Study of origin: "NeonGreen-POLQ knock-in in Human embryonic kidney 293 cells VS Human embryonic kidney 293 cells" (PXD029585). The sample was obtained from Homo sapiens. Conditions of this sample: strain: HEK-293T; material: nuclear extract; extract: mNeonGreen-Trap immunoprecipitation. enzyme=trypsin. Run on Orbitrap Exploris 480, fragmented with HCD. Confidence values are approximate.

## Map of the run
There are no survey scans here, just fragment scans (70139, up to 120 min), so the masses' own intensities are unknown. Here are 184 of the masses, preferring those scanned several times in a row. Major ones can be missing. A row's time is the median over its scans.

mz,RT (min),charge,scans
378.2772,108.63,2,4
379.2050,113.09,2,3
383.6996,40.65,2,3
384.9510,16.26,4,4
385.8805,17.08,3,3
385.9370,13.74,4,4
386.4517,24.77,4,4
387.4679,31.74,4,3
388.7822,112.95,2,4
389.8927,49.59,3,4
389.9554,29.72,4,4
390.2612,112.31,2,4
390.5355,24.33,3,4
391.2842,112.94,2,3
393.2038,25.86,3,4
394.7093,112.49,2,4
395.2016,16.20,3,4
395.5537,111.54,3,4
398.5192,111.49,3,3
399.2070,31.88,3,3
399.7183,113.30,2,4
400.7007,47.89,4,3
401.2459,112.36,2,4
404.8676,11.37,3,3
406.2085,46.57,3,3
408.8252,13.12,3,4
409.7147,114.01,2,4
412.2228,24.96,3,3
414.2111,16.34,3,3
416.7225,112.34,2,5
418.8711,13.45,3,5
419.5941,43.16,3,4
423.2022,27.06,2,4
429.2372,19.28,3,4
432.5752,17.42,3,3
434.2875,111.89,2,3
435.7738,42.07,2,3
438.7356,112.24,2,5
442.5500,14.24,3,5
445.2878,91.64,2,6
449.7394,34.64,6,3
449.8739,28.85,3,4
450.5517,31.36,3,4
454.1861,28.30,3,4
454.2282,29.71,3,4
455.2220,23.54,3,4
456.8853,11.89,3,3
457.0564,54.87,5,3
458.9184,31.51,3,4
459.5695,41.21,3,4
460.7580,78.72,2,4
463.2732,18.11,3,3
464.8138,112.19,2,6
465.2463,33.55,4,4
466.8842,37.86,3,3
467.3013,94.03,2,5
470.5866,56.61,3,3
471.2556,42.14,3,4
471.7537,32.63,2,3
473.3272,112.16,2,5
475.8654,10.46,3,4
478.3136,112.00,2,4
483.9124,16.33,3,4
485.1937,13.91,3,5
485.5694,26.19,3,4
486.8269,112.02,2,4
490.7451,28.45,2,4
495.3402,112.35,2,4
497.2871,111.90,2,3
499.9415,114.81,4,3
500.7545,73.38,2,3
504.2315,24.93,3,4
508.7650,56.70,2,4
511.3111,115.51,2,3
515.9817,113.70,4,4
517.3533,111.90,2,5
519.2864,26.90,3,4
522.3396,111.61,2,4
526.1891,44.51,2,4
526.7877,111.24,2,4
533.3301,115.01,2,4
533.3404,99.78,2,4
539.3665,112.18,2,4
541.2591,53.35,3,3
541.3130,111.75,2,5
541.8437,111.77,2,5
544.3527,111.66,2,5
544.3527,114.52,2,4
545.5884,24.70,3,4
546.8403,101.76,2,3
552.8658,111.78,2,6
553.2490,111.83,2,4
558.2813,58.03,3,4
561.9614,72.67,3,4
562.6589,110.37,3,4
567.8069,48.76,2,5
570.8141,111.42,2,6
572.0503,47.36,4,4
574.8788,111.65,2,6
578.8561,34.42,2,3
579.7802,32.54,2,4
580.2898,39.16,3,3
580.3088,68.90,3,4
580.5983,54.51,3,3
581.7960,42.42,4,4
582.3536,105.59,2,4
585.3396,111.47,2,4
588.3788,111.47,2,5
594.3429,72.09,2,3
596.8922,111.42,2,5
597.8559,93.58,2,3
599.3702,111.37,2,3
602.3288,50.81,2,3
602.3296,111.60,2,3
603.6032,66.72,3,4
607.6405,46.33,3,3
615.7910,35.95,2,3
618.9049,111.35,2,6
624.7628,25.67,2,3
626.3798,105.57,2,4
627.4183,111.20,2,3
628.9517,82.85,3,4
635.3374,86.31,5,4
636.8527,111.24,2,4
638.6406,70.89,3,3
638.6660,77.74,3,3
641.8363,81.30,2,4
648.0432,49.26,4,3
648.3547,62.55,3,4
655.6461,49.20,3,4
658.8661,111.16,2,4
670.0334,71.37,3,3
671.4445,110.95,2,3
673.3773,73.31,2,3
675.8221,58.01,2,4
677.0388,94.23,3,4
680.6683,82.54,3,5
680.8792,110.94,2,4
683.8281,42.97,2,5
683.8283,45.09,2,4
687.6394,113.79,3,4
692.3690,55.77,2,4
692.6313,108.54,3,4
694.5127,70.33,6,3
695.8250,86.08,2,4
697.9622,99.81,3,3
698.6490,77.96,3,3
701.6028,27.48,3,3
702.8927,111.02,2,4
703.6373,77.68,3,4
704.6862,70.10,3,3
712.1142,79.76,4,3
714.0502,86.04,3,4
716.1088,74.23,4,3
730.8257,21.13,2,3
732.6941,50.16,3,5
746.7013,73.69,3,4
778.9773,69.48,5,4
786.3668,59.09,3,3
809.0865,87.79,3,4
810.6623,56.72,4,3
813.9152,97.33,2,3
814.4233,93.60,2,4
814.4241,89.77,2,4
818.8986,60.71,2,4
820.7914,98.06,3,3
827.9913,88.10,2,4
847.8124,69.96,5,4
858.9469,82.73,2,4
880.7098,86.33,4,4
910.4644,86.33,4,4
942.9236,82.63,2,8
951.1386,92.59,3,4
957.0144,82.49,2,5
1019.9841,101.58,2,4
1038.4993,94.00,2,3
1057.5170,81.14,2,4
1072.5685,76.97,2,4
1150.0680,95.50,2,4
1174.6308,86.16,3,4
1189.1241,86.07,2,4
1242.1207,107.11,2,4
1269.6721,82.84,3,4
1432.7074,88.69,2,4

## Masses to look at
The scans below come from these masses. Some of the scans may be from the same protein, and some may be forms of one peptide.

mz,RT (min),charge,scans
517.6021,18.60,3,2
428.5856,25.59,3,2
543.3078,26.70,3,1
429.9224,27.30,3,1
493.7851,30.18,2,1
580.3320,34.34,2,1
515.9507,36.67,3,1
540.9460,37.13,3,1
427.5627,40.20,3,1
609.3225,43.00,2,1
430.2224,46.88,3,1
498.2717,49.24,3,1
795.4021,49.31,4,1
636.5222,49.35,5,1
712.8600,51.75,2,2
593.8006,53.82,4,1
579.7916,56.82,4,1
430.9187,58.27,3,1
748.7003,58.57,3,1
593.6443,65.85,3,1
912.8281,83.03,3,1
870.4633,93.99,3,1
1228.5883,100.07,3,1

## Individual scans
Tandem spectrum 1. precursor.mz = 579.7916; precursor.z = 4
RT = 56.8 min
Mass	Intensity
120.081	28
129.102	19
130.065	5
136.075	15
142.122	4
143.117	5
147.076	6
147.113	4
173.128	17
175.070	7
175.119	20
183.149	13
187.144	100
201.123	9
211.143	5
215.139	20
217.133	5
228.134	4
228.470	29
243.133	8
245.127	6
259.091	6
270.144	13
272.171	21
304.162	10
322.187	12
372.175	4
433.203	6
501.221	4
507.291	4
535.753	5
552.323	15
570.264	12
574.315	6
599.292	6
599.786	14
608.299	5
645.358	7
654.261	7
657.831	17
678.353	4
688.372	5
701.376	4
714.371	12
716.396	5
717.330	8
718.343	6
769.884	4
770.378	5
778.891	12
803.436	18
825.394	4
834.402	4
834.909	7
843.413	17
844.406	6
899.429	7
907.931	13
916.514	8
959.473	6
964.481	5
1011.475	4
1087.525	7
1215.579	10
Peak annotations:
mz,ion
175.12,y1
304.16,y2
433.20,y3
570.26,y4
717.33,y5
959.47,y7
1087.53,y8
1215.58,y9
608.30,y9(2+)
657.83,y10(2+)
714.37,y11(2+)
778.89,y12(2+)
843.41,y13(2+)
907.93,y14(2+)
964.48,y15(2+)
215.14,b2
535.75,y8-NH3(2+)
599.29,y9-H2O(2+)
599.79,y9-NH3(2+)
769.88,y12-H2O(2+)
770.38,y12-NH3(2+)
834.40,y13-H2O(2+)
834.91,y13-NH3(2+)
899.43,y14-NH3(2+)
187.14,a2
147.08,internal SS-CO
173.13,internal IS-CO
175.07,internal SS
201.12,internal IS
228.13,internal VQ
243.13,internal LE
259.09,internal EE
372.18,internal LEE
501.22,internal LEEE
120.08,F immonium
Call: TISSLEEEIVQQNKFHEER
Confidence: 0.99
Source protein: Centrosomal protein of 290 kDa (CEP290, O15078)

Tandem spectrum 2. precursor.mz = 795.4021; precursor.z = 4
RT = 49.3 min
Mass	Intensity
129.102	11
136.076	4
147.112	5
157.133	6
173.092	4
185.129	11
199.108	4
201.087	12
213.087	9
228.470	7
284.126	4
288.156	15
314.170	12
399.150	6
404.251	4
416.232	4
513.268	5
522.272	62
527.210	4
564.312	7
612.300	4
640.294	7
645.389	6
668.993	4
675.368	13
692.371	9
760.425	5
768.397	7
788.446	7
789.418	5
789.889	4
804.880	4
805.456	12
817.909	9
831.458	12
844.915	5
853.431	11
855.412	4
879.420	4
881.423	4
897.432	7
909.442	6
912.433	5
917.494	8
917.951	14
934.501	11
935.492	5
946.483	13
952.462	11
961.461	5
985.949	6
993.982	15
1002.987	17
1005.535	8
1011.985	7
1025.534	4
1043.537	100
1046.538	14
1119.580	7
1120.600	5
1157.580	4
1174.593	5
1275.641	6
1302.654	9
Peak annotations:
mz,ion
147.11,y1
404.25,y3
645.39,y5
760.43,y6
831.46,y7
416.23,y7(2+)
946.48,y8
1043.54,y9
522.27,y9(2+)
844.92,y16(2+)
201.09,b2
314.17,b3
564.31,b5
692.37,b6
805.46,b7
934.50,b8
1005.54,b9
1119.58,b10
817.91,b15(2+)
853.43,b16(2+)
917.95,b17(2+)
612.30,b17(3+)
961.46,b18(2+)
1011.99,b19(2+)
129.10,y1-H2O
1025.53,y9-H2O
513.27,y9-H2O(2+)
909.44,b17-NH3(2+)
952.46,b18-H2O(2+)
1002.99,b19-H2O(2+)
173.09,a2
213.09,internal PD
284.13,internal PDA
399.15,internal PDAD
527.21,internal PDADQ
640.29,internal PDADQL
Call: AELIHQIEANKDQSGAESTIPDADQLKEK
Confidence: 0.99
Source protein: Centrosomal protein of 290 kDa (CEP290, O15078)
Probable second peptide in the scan: LAETQEEISAEVAAK (2+), giving b2 185.13, y7 675.37, y8 788.45, y9 917.49, y10 1046.54, y11 1174.59, y12 1275.64

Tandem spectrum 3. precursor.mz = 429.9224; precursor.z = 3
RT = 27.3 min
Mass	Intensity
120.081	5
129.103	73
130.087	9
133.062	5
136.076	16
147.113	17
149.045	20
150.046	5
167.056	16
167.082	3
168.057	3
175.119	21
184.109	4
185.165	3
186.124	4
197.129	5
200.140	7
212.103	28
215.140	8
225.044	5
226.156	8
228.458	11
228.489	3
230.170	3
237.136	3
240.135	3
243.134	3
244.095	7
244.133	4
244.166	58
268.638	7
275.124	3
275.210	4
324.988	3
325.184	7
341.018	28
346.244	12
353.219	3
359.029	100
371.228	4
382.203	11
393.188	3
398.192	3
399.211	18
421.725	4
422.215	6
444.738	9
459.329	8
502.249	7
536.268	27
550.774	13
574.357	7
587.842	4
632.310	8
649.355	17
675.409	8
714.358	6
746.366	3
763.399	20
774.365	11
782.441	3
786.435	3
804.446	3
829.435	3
Peak annotations:
mz,ion
147.11,y1
275.21,y2
346.24,y3
459.33,y4
230.17,y4(2+)
574.36,y5
675.41,y6
804.45,y7
587.84,y10(2+)
371.23,b3
829.44,b7
129.10,y1-H2O
130.09,y1-NH3
786.44,y7-H2O
353.22,b3-H2O
Call: LKELETDIAKK
Confidence: 0.90
Source protein: Centrosomal protein of 290 kDa (CEP290, O15078)

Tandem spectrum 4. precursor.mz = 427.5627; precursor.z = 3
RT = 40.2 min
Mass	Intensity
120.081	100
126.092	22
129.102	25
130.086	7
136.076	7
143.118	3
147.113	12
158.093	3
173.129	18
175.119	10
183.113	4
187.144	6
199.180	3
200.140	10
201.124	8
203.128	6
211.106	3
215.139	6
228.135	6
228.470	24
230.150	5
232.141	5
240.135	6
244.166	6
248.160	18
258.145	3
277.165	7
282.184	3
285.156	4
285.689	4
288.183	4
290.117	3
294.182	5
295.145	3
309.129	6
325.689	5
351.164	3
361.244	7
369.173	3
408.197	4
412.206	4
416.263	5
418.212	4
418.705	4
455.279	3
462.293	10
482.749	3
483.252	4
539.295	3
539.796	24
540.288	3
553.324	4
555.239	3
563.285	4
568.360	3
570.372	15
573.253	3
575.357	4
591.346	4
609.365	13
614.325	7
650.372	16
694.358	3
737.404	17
Peak annotations:
mz,ion
147.11,y1
248.16,y2
361.24,y3
462.29,y4
609.37,y5
258.15,b2
573.25,b5
129.10,y1-H2O
130.09,y1-NH3
591.35,y5-H2O
240.14,b2-H2O
369.17,b3-H2O
555.24,b5-H2O
230.15,a2
120.08,F immonium
Call: EKEGEVFTLTK
Confidence: 0.99
Source protein: Centrosomal protein of 290 kDa (CEP290, O15078)

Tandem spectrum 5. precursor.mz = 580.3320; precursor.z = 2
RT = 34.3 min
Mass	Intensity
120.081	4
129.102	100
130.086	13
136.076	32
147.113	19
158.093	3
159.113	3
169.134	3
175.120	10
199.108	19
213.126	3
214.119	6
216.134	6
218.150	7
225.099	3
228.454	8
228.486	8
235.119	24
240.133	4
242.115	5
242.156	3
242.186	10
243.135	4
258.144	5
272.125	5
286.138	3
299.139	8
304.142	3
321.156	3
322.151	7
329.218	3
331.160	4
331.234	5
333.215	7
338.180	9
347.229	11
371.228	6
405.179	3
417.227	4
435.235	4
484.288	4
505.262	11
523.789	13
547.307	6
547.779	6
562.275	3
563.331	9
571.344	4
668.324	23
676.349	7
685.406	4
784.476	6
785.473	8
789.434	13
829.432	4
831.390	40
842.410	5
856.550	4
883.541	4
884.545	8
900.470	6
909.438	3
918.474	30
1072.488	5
Compared with scan 3, this peptide measures about 128.10 Da lighter. Recurring here: scan 3's b3, b7 and y1. Moved by the same mass, divided by the ion's charge: that scan's y3 to 218.15 (y2 here), y4 to 331.23 (y3 here), y6 to 547.31 (y5 here), y7 to 676.35 (y6 here), y10(2+) to 523.79 (y9(2+) here).
Peak annotations:
mz,ion
147.11,y1
218.15,y2
331.23,y3
547.31,y5
676.35,y6
789.43,y7
918.47,y8
523.79,y9(2+)
242.19,b2
371.23,b3
829.43,b7
129.10,y1-H2O
130.09,y1-NH3
900.47,y8-H2O
Call: LKELETDIAK
Confidence: 0.99
Source protein: Centrosomal protein of 290 kDa (CEP290, O15078)

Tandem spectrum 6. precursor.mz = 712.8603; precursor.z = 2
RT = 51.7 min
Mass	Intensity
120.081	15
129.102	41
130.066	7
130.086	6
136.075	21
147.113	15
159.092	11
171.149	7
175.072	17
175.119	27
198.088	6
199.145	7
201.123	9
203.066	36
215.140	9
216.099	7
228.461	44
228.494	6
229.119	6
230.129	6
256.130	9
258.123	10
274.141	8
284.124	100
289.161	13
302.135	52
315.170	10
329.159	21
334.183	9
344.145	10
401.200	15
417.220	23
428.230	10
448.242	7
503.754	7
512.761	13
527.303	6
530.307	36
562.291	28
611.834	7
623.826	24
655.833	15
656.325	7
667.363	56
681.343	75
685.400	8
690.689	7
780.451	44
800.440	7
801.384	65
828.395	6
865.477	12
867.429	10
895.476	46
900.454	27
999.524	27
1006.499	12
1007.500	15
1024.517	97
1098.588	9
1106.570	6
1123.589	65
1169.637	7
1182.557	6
Peak annotations:
mz,ion
175.12,y1
289.16,y2
417.22,y3
530.31,y4
667.36,y5
780.45,y6
895.48,y7
448.24,y7(2+)
1024.52,y8
512.76,y8(2+)
1123.59,y9
562.29,y9(2+)
611.83,y10(2+)
203.07,b2
302.14,b3
401.20,b4
1006.50,y8-H2O
1007.50,y8-NH3
503.75,y8-H2O(2+)
1106.57,y9-NH3
284.12,b3-H2O
175.07,a2
274.14,a3
171.15,internal VV-CO
199.15,internal VV
201.12,internal VE-CO
229.12,internal VE
344.15,internal VED
Call: DSVVEDLHLQNR
Confidence: 0.99
Source protein: Centrosomal protein of 290 kDa (CEP290, O15078)

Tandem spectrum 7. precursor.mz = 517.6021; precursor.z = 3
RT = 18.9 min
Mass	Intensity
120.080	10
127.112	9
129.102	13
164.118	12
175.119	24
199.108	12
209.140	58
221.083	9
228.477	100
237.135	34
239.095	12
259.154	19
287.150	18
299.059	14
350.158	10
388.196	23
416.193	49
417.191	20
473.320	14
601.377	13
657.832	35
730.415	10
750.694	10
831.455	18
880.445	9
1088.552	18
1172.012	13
Peak annotations:
mz,ion
175.12,y1
473.32,y4
601.38,y5
730.42,y6
831.46,y7
1088.55,y10
657.83,y12(2+)
237.14,b2
209.14,a2
Call: HVPEGAETEQGLKR
Confidence: 0.99
Source protein: Centrosomal protein of 290 kDa (CEP290, O15078)

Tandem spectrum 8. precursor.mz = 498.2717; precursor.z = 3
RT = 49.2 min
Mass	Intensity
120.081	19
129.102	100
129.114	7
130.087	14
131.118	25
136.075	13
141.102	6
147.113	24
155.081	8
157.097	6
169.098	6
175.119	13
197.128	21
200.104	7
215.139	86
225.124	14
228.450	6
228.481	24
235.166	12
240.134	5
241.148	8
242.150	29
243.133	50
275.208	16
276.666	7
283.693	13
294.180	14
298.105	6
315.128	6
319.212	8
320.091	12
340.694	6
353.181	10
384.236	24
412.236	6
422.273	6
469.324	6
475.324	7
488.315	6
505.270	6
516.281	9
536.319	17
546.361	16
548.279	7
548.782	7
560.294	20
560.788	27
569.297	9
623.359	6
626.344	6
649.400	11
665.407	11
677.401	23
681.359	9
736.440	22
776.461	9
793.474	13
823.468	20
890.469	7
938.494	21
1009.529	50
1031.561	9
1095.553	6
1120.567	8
Peak annotations:
mz,ion
147.11,y1
294.18,y2
422.27,y3
536.32,y4
649.40,y5
736.44,y6
823.47,y7
412.24,y7(2+)
938.49,y8
1009.53,y9
505.27,y9(2+)
569.30,y10(2+)
243.13,b2
129.10,y1-H2O
130.09,y1-NH3
1120.57,y10-NH3
560.29,y10-H2O(2+)
560.79,y10-NH3(2+)
681.36,y12-H2O(2+)
225.12,b2-H2O
215.14,a2
200.10,internal QA
242.15,internal LQ
315.13,internal QAD
120.08,F immonium
Call: LELQADSSLNKFK
Confidence: 0.99
Source protein: Centrosomal protein of 290 kDa (CEP290, O15078)
Probable second peptide in the scan: LNRLPAAGVGDM(ox)VMATVKK (4+), giving y2 275.21, b3 384.24, y4 475.32, y5 546.36, b6 665.41, y6 677.40, y10 1095.55

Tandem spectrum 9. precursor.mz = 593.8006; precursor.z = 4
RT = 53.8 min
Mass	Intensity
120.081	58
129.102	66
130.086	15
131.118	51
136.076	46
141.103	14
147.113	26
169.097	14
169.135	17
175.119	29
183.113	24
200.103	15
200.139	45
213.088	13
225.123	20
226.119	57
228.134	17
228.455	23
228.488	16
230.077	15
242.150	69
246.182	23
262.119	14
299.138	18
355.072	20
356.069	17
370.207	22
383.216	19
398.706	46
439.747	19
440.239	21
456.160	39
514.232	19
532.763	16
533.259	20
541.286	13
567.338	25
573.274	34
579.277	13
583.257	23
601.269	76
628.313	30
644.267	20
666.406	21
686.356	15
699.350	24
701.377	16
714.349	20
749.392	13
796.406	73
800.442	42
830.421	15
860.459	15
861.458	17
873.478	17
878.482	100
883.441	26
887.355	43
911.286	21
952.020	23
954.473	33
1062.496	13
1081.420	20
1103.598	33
Peak annotations:
mz,ion
147.11,y1
873.48,y7
514.23,b4
601.27,b5
714.35,b6
579.28,b10(2+)
129.10,y1-H2O
130.09,y1-NH3
583.26,b5-H2O
573.27,a5
686.36,a6
Call: NRENSLTDNLNDLNNELQKK
Confidence: 0.90
Source protein: Centrosomal protein of 290 kDa (CEP290, O15078)

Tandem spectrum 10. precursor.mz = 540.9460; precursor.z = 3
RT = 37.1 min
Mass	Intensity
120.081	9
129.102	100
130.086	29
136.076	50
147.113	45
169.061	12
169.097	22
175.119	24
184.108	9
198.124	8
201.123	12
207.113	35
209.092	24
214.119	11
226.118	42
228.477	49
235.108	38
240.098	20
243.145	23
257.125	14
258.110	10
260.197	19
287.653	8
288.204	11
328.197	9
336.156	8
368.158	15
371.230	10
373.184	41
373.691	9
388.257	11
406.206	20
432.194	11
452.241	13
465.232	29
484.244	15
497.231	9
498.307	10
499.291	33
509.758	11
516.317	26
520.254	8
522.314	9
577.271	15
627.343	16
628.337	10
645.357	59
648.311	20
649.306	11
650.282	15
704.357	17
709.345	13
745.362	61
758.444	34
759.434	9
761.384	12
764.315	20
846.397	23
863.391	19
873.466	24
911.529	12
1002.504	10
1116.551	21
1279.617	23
Peak annotations:
mz,ion
147.11,y1
260.20,y2
388.26,y3
516.32,y4
645.36,y5
758.44,y6
873.47,y7
1002.50,y8
1116.55,y9
1279.62,y10
704.36,y11(2+)
761.38,y12(2+)
214.12,b2
863.39,b7
432.19,b7(2+)
129.10,y1-H2O
130.09,y1-NH3
371.23,y3-NH3
498.31,y4-H2O
499.29,y4-NH3
627.34,y5-H2O
628.34,y5-NH3
406.21,internal NKY
520.25,internal NKYN
136.08,Y immonium
Call: VNKYNEDLEQQIK
Confidence: 0.99
Source protein: Centrosomal protein of 290 kDa (CEP290, O15078)

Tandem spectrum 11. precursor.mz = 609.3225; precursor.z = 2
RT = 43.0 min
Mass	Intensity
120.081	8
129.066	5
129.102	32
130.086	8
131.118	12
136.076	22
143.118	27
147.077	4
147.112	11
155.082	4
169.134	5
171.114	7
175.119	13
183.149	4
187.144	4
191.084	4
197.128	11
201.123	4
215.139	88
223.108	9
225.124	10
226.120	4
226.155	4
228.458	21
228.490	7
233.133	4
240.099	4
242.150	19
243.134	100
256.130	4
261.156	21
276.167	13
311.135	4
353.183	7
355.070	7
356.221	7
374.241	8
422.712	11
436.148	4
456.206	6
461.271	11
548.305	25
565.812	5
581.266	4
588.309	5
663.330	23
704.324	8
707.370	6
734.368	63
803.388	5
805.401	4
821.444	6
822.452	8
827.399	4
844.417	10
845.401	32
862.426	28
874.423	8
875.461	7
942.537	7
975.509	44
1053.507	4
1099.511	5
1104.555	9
Against scan 8, the neutral mass is about 275.16 Da lighter. Recurring here: that scan's b2 and y1. Shifted by that mass: that scan's y4 to 261.16 (y2 here), y5 to 374.24 (y3 here), y6 to 461.27 (y4 here), y7 to 548.31 (y5 here), y8 to 663.33 (y6 here).
Peak annotations:
mz,ion
147.11,y1
261.16,y2
374.24,y3
461.27,y4
548.31,y5
663.33,y6
734.37,y7
862.43,y8
975.51,y9
1104.56,y10
243.13,b2
356.22,b3
129.10,y1-H2O
130.09,y1-NH3
845.40,y8-NH3
422.71,y8-H2O(2+)
225.12,b2-H2O
215.14,a2
201.12,internal SL
242.15,internal LQ
Call: LELQADSSLNK
Confidence: 0.99
Source protein: Centrosomal protein of 290 kDa (CEP290, O15078)

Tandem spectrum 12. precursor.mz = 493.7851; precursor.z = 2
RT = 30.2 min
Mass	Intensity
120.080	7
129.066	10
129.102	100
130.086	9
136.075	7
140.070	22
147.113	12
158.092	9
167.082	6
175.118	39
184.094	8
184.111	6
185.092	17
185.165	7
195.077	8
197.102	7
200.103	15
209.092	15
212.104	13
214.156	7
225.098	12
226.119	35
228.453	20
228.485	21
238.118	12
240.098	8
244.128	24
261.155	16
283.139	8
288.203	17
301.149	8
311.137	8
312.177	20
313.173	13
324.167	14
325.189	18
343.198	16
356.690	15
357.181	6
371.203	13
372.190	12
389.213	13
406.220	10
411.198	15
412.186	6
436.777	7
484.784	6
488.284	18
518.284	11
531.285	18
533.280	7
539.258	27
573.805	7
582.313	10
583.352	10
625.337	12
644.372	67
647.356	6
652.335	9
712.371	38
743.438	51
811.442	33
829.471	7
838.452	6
Peak annotations:
mz,ion
175.12,y1
288.20,y2
531.29,y4
644.37,y5
743.44,y6
244.13,b2
343.20,b3
158.09,y1-NH3
226.12,b2-H2O
325.19,b3-H2O
484.78,precursor-H2O(2+)
Call: DKVINELR
Confidence: 0.99
Source protein: Centrosomal protein of 290 kDa (CEP290, O15078)
Probable second peptide in the scan: QTAQQIVSHVQNK (3+), giving y1 147.11, y2 261.16, b3 301.15, y3 389.21, y4 488.28, y5 625.34, y6 712.37, y7 811.44

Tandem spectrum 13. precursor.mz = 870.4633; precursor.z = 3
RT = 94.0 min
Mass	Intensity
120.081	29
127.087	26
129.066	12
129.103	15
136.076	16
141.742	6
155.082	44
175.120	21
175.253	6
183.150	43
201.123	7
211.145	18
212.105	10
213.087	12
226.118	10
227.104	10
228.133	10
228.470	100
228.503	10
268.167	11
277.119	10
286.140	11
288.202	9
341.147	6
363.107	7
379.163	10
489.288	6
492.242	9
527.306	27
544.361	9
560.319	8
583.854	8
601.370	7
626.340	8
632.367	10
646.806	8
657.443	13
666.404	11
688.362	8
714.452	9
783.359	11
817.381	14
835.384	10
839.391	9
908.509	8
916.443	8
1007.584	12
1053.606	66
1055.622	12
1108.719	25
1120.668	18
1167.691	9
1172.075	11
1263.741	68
Peak annotations:
mz,ion
175.12,y1
288.20,y2
601.37,y5
714.45,y6
1053.61,y9
527.31,y9(2+)
583.85,y10(2+)
1263.74,y11
632.37,y11(2+)
277.12,b2
835.38,b8
817.38,b8-H2O
120.08,F immonium
Call: FEEATGSIPDPSLPLPNQLEIALR as its M+2 isotope
Confidence: 0.90
Source protein: Centrosomal protein of 290 kDa (CEP290, O15078)

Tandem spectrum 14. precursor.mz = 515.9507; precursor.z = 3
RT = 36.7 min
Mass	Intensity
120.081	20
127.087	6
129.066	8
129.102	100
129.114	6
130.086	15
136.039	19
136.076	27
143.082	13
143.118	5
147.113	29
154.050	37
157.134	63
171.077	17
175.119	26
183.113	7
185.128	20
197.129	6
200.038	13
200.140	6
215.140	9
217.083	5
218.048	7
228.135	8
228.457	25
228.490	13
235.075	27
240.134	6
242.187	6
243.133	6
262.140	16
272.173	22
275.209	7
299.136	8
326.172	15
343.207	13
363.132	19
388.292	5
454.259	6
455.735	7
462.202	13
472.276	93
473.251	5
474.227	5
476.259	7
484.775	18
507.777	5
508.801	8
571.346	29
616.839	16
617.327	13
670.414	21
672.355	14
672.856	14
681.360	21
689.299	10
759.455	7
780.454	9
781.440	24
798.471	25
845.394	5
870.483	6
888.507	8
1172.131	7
Peak annotations:
mz,ion
147.11,y1
275.21,y2
388.29,y3
759.46,y6
888.51,y7
508.80,y8(2+)
616.84,y10(2+)
681.36,y11(2+)
185.13,b2
129.10,y1-H2O
130.09,y1-NH3
672.36,y11-H2O(2+)
157.13,a2
672.86,y11-H2O(2+) iso1
Call: ALESEKELEELKK
Confidence: 0.99
Source protein: Centrosomal protein of 290 kDa (CEP290, O15078)
Probable second peptide in the scan: SM(ox)QVVPLDK (2+), giving b2 235.08, y2 262.14, b3 363.13, b4 462.20, y4 472.28, y5 571.35, y6 670.41, y7 798.47

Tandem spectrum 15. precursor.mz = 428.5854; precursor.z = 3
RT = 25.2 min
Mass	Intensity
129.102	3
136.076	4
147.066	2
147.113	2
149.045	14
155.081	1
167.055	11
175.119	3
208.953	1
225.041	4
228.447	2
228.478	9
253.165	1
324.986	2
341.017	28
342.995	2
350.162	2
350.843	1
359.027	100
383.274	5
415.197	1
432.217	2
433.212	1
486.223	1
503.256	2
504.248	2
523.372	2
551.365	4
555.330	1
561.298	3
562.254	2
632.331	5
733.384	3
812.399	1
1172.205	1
Peak annotations:
mz,ion
147.11,y1
561.30,y4
632.33,y5
733.38,y6
383.27,b3
551.37,b5
129.10,y1-H2O
253.17,b2-NH3
523.37,a5
Call: LRLPATAEREK
Confidence: 0.90
Source protein: Centrosomal protein of 290 kDa (CEP290, O15078)

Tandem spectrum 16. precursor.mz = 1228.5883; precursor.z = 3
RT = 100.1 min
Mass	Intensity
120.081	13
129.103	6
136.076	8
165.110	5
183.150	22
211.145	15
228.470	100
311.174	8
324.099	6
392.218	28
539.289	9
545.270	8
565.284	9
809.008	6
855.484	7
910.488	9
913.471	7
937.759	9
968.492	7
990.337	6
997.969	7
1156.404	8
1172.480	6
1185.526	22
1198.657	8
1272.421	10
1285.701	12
Peak annotations:
mz,ion
392.22,y3
539.29,y4
165.11,b3(2+)
855.48,b8
1198.66,b11
1285.70,b12
120.08,F immonium
136.08,Y immonium
Call: KLSEQLGVELTSPVAASEEFEDEEESPVNFPIY as its M+1 isotope
Confidence: 0.55
Close rivals: KLSEQLGVELTSPVAASEEFEDEEESPVN(deam)FPIY (confidence 0.05)
Source protein: Centrosomal protein of 290 kDa (CEP290, O15078), if the peptide is right

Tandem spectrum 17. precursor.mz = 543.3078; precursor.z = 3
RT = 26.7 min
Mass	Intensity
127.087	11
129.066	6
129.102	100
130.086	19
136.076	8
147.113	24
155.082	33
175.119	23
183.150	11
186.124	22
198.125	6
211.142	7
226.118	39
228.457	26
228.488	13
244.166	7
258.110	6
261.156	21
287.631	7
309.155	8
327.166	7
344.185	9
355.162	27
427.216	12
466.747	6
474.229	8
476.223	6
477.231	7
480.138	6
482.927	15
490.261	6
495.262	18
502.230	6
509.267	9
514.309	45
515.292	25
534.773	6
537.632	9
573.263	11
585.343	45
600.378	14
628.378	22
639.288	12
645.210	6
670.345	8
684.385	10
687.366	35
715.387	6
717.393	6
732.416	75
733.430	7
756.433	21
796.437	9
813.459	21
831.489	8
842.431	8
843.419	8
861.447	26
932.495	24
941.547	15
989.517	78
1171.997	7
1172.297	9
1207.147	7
Peak annotations:
mz,ion
147.11,y1
261.16,y2
477.23,y4
687.37,y6
344.19,y6(2+)
186.12,b3(2+)
515.29,b5
628.38,b6
756.43,b7
813.46,b8
941.55,b9
684.39,b13(2+)
129.10,y1-H2O
130.09,y1-NH3
670.35,y6-NH3
127.09,b2-NH3(2+)
796.44,b8-NH3
600.38,a6
537.63,precursor-NH3(3+)
427.22,internal PLTD
Call: RLTSGLQGKPLTDNK
Confidence: 0.99
Source protein: Centrosomal protein of 290 kDa (CEP290, O15078)

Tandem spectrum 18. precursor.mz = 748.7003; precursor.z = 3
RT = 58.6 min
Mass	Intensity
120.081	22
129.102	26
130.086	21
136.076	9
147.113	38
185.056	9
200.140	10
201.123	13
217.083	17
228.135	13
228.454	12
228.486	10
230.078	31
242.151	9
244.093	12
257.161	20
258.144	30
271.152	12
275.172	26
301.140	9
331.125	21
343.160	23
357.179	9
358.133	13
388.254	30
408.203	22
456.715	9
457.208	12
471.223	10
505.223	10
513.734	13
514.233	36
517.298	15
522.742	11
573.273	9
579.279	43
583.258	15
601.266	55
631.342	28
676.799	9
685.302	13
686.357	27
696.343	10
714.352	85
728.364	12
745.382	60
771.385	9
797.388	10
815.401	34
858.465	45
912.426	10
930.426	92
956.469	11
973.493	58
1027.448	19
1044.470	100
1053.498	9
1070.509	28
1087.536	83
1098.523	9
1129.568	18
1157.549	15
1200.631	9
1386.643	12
Against scan 9, the neutral mass is about 128.09 Da lighter. Recurring here: that scan's b4, b5, b6, b10(2+) and y1. Moved by the same mass: scan 9's y7 to 745.38 (y6 here).
Peak annotations:
mz,ion
147.11,y1
275.17,y2
388.25,y3
517.30,y4
631.34,y5
745.38,y6
858.47,y7
973.49,y8
1087.54,y9
1200.63,y10
271.15,b2
514.23,b4
601.27,b5
301.14,b5(2+)
714.35,b6
815.40,b7
408.20,b7(2+)
930.43,b8
1044.47,b9
522.74,b9(2+)
1157.55,b10
579.28,b10(2+)
129.10,y1-H2O
130.09,y1-NH3
257.16,y2-H2O
258.14,y2-NH3
728.36,y6-NH3
956.47,y8-NH3
1070.51,y9-NH3
583.26,b5-H2O
696.34,b6-H2O
797.39,b7-H2O
912.43,b8-H2O
456.72,b8-H2O(2+)
457.21,b8-NH3(2+)
1027.45,b9-NH3
513.73,b9-H2O(2+)
685.30,b12-NH3(2+)
573.27,a5
686.36,a6
200.14,internal NL-CO
201.12,internal SL
217.08,internal TD
228.14,internal NL
230.08,internal DN
242.15,internal LQ
244.09,internal EN
331.13,internal ENS
343.16,internal DNL
357.18,internal NEL
358.13,internal NNE
Call: NRENSLTDNLNDLNNELQK
Confidence: 0.99
Source protein: Centrosomal protein of 290 kDa (CEP290, O15078)

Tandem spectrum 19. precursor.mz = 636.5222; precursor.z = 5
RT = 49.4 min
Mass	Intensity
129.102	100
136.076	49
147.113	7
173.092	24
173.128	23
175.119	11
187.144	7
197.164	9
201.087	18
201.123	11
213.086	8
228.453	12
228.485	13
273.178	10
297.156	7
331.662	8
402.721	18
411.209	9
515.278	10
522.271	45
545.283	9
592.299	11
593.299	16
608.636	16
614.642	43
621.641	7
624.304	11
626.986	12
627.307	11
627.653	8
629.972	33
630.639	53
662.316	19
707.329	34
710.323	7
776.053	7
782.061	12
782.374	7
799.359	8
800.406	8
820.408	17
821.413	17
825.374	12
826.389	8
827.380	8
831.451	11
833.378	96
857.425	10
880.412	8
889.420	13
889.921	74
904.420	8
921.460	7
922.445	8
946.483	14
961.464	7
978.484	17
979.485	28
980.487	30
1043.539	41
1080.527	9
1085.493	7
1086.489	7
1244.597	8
Same neutral mass as scan 2, at another charge and at about the same time. The peaks in common include that scan's b2, b18(2+), y1, y7, y8, y9 and y9(2+).
Peak annotations:
mz,ion
147.11,y1
831.45,y7
946.48,y8
1043.54,y9
522.27,y9(2+)
201.09,b2
961.46,b18(2+)
129.10,y1-H2O
173.09,a2
Call: AELIHQIEANKDQSGAESTIPDADQLKEK
Confidence: 0.55
Source protein: Centrosomal protein of 290 kDa (CEP290, O15078), if the peptide is right
Probable second peptide in the scan: KGTDIM(ox)YTGTLDCWRK (3+), giving b5 515.28, y4 592.30, b6 662.32, y5 707.33, y6 820.41, b7 825.37, y7 921.46, y8 978.48

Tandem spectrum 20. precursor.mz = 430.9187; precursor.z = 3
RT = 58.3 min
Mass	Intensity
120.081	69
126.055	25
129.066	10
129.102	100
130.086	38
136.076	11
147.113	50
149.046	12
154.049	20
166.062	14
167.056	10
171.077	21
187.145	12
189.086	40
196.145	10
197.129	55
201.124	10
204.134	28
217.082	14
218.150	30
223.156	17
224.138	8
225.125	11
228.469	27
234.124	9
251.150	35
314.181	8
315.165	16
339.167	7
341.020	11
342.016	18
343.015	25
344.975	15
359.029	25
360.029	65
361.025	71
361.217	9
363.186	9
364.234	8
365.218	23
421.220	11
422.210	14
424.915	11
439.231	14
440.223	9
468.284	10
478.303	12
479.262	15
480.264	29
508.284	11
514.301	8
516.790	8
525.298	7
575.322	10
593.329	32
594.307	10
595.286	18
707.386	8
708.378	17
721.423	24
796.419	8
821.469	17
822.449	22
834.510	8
Peak annotations:
mz,ion
147.11,y1
218.15,y2
365.22,y3
478.30,y4
593.33,y5
721.42,y6
361.22,y6(2+)
834.51,y7
468.28,y8(2+)
525.30,y9(2+)
129.10,y1-H2O
130.09,y1-NH3
201.12,y2-NH3
575.32,y5-H2O
516.79,y9-NH3(2+)
224.14,b2-H2O
225.13,b2-NH3
339.17,b3-NH3
439.23,b4-H2O
796.42,b7-NH3
424.92,precursor-H2O(3+)
120.08,F immonium
Call: QLNTLKDLFAK
Confidence: 0.99
Source protein: Centrosomal protein of 290 kDa (CEP290, O15078)

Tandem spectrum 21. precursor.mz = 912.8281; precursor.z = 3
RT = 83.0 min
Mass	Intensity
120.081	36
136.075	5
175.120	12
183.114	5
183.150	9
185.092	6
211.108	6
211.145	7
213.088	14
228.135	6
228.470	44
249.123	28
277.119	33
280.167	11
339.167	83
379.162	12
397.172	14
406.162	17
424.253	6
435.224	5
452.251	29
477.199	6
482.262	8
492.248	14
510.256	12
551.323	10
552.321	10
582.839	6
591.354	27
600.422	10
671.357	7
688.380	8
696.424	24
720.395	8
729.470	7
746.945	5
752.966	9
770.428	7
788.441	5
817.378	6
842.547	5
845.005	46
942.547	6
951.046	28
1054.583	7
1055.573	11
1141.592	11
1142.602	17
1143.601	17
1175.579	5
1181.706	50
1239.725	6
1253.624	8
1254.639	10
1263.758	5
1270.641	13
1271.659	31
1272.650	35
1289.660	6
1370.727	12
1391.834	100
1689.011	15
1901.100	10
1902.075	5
Peak annotations:
mz,ion
600.42,y5
729.47,y6
842.55,y7
1181.71,y10
591.35,y10(2+)
1391.83,y12
696.42,y12(2+)
752.97,y13(2+)
1689.01,y15
845.01,y15(2+)
1901.10,y17
951.05,y17(2+)
277.12,b2
406.16,b3
477.20,b4
582.84,y10-NH3(2+)
942.55,y17-NH3(2+)
817.38,b8-H2O
249.12,a2
183.15,internal IP-CO
185.09,internal PS
211.15,internal IP
213.09,internal PD
397.17,internal PDPS
510.26,internal PDPSL
120.08,F immonium
Call: FEEATGSIPDPSLPLPNQLEIALRK as its M+1 isotope
Confidence: 0.90
Source protein: Centrosomal protein of 290 kDa (CEP290, O15078)

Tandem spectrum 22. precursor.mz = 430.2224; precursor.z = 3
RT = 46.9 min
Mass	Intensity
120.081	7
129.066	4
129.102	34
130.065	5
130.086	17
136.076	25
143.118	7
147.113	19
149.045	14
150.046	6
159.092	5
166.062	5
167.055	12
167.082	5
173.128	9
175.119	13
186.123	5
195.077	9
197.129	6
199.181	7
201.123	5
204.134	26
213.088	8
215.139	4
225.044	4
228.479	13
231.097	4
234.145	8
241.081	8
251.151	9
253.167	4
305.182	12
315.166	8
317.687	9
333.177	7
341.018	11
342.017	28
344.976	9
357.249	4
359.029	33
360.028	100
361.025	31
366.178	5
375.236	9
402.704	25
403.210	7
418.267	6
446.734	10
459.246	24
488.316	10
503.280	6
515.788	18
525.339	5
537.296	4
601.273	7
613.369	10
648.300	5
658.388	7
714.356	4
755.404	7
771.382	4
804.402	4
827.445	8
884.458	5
Peak annotations:
mz,ion
147.11,y1
204.13,y2
333.18,y3
648.30,y5
804.40,y6
402.70,y6(2+)
459.25,y7(2+)
515.79,y8(2+)
827.45,b6
129.10,y1-H2O
130.09,y1-NH3
186.12,y2-H2O
315.17,y3-H2O
241.08,b2-H2O
231.10,a2
601.27,internal RWEE
159.09,W immonium
Call: EELIRWEEGK
Confidence: 0.99
Source protein: Centrosomal protein of 290 kDa (CEP290, O15078)

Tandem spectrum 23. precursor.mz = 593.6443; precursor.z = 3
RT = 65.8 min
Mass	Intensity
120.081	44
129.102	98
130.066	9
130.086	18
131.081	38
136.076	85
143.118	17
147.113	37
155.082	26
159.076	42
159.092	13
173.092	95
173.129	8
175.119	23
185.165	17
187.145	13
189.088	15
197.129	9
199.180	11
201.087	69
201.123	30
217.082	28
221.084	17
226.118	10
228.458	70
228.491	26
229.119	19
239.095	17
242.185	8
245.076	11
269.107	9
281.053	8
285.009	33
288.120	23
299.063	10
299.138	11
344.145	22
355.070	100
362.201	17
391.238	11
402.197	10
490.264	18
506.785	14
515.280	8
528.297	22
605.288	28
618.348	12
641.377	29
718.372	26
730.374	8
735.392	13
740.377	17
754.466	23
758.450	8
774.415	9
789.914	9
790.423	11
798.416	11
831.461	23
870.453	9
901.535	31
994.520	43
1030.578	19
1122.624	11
Peak annotations:
mz,ion
147.11,y1
362.20,y3
490.26,y4
605.29,y5
718.37,y6
831.46,y7
994.52,y8
1122.62,y9
618.35,y10(2+)
740.38,y12(2+)
789.91,y13(2+)
201.09,b2
129.10,y1-H2O
130.09,y1-NH3
173.09,a2
344.15,internal VED
136.08,Y immonium
790.42,y13(2+) iso1
Call: AEVEDLKYLLDQSQK
Confidence: 0.99
Source protein: Centrosomal protein of 290 kDa (CEP290, O15078)

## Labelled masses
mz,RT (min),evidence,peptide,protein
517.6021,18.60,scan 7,HVPEGAETEQGLKR,CEP290
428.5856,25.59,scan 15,LRLPATAEREK,CEP290
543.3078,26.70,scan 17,RLTSGLQGKPLTDNK,CEP290
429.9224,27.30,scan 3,LKELETDIAKK,CEP290
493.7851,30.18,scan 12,DKVINELR,CEP290
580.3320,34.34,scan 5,LKELETDIAK,CEP290
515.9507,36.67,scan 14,ALESEKELEELKK,CEP290
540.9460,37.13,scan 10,VNKYNEDLEQQIK,CEP290
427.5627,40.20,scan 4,EKEGEVFTLTK,CEP290
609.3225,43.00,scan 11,LELQADSSLNK,CEP290
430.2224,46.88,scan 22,EELIRWEEGK,CEP290
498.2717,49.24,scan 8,LELQADSSLNKFK,CEP290
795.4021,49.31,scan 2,AELIHQIEANKDQSGAESTIPDADQLKEK,CEP290
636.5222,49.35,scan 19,AELIHQIEANKDQSGAESTIPDADQLKEK (uncertain),"CEP290, if the peptide is right"
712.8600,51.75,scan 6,DSVVEDLHLQNR,CEP290
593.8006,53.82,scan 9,NRENSLTDNLNDLNNELQKK,CEP290
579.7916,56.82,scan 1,TISSLEEEIVQQNKFHEER,CEP290
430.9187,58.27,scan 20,QLNTLKDLFAK,CEP290
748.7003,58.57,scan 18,NRENSLTDNLNDLNNELQK,CEP290
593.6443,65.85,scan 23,AEVEDLKYLLDQSQK,CEP290
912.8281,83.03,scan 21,FEEATGSIPDPSLPLPNQLEIALRK as its M+1 isotope,CEP290
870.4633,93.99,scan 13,FEEATGSIPDPSLPLPNQLEIALR as its M+2 isotope,CEP290
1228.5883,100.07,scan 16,KLSEQLGVELTSPVAASEEFEDEEESPVNFPIY as its M+1 isotope (uncertain),"CEP290, if the peptide is right"

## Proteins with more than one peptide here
- Scans 1, 2, 3, 4, 5, 6, 7, 8, 9, 10, 11, 12, 13, 14, 15, 17, 18, 20, 21, 22 and 23: 21 peptides of Centrosomal protein of 290 kDa (CEP290, O15078). These scans cover residues 1385-1403, 1435-1459, 1499-1517, 1588-1600, 1685-1699, 1810-1829, 1856-1870, 1907-1916, 1931-1952, 1979-1991, 2012-2023, 2279-2289, 2310-2322, 2326-2339 and 2356-2384 of its 2479 residues. Scans 16 and 19 may belong here too.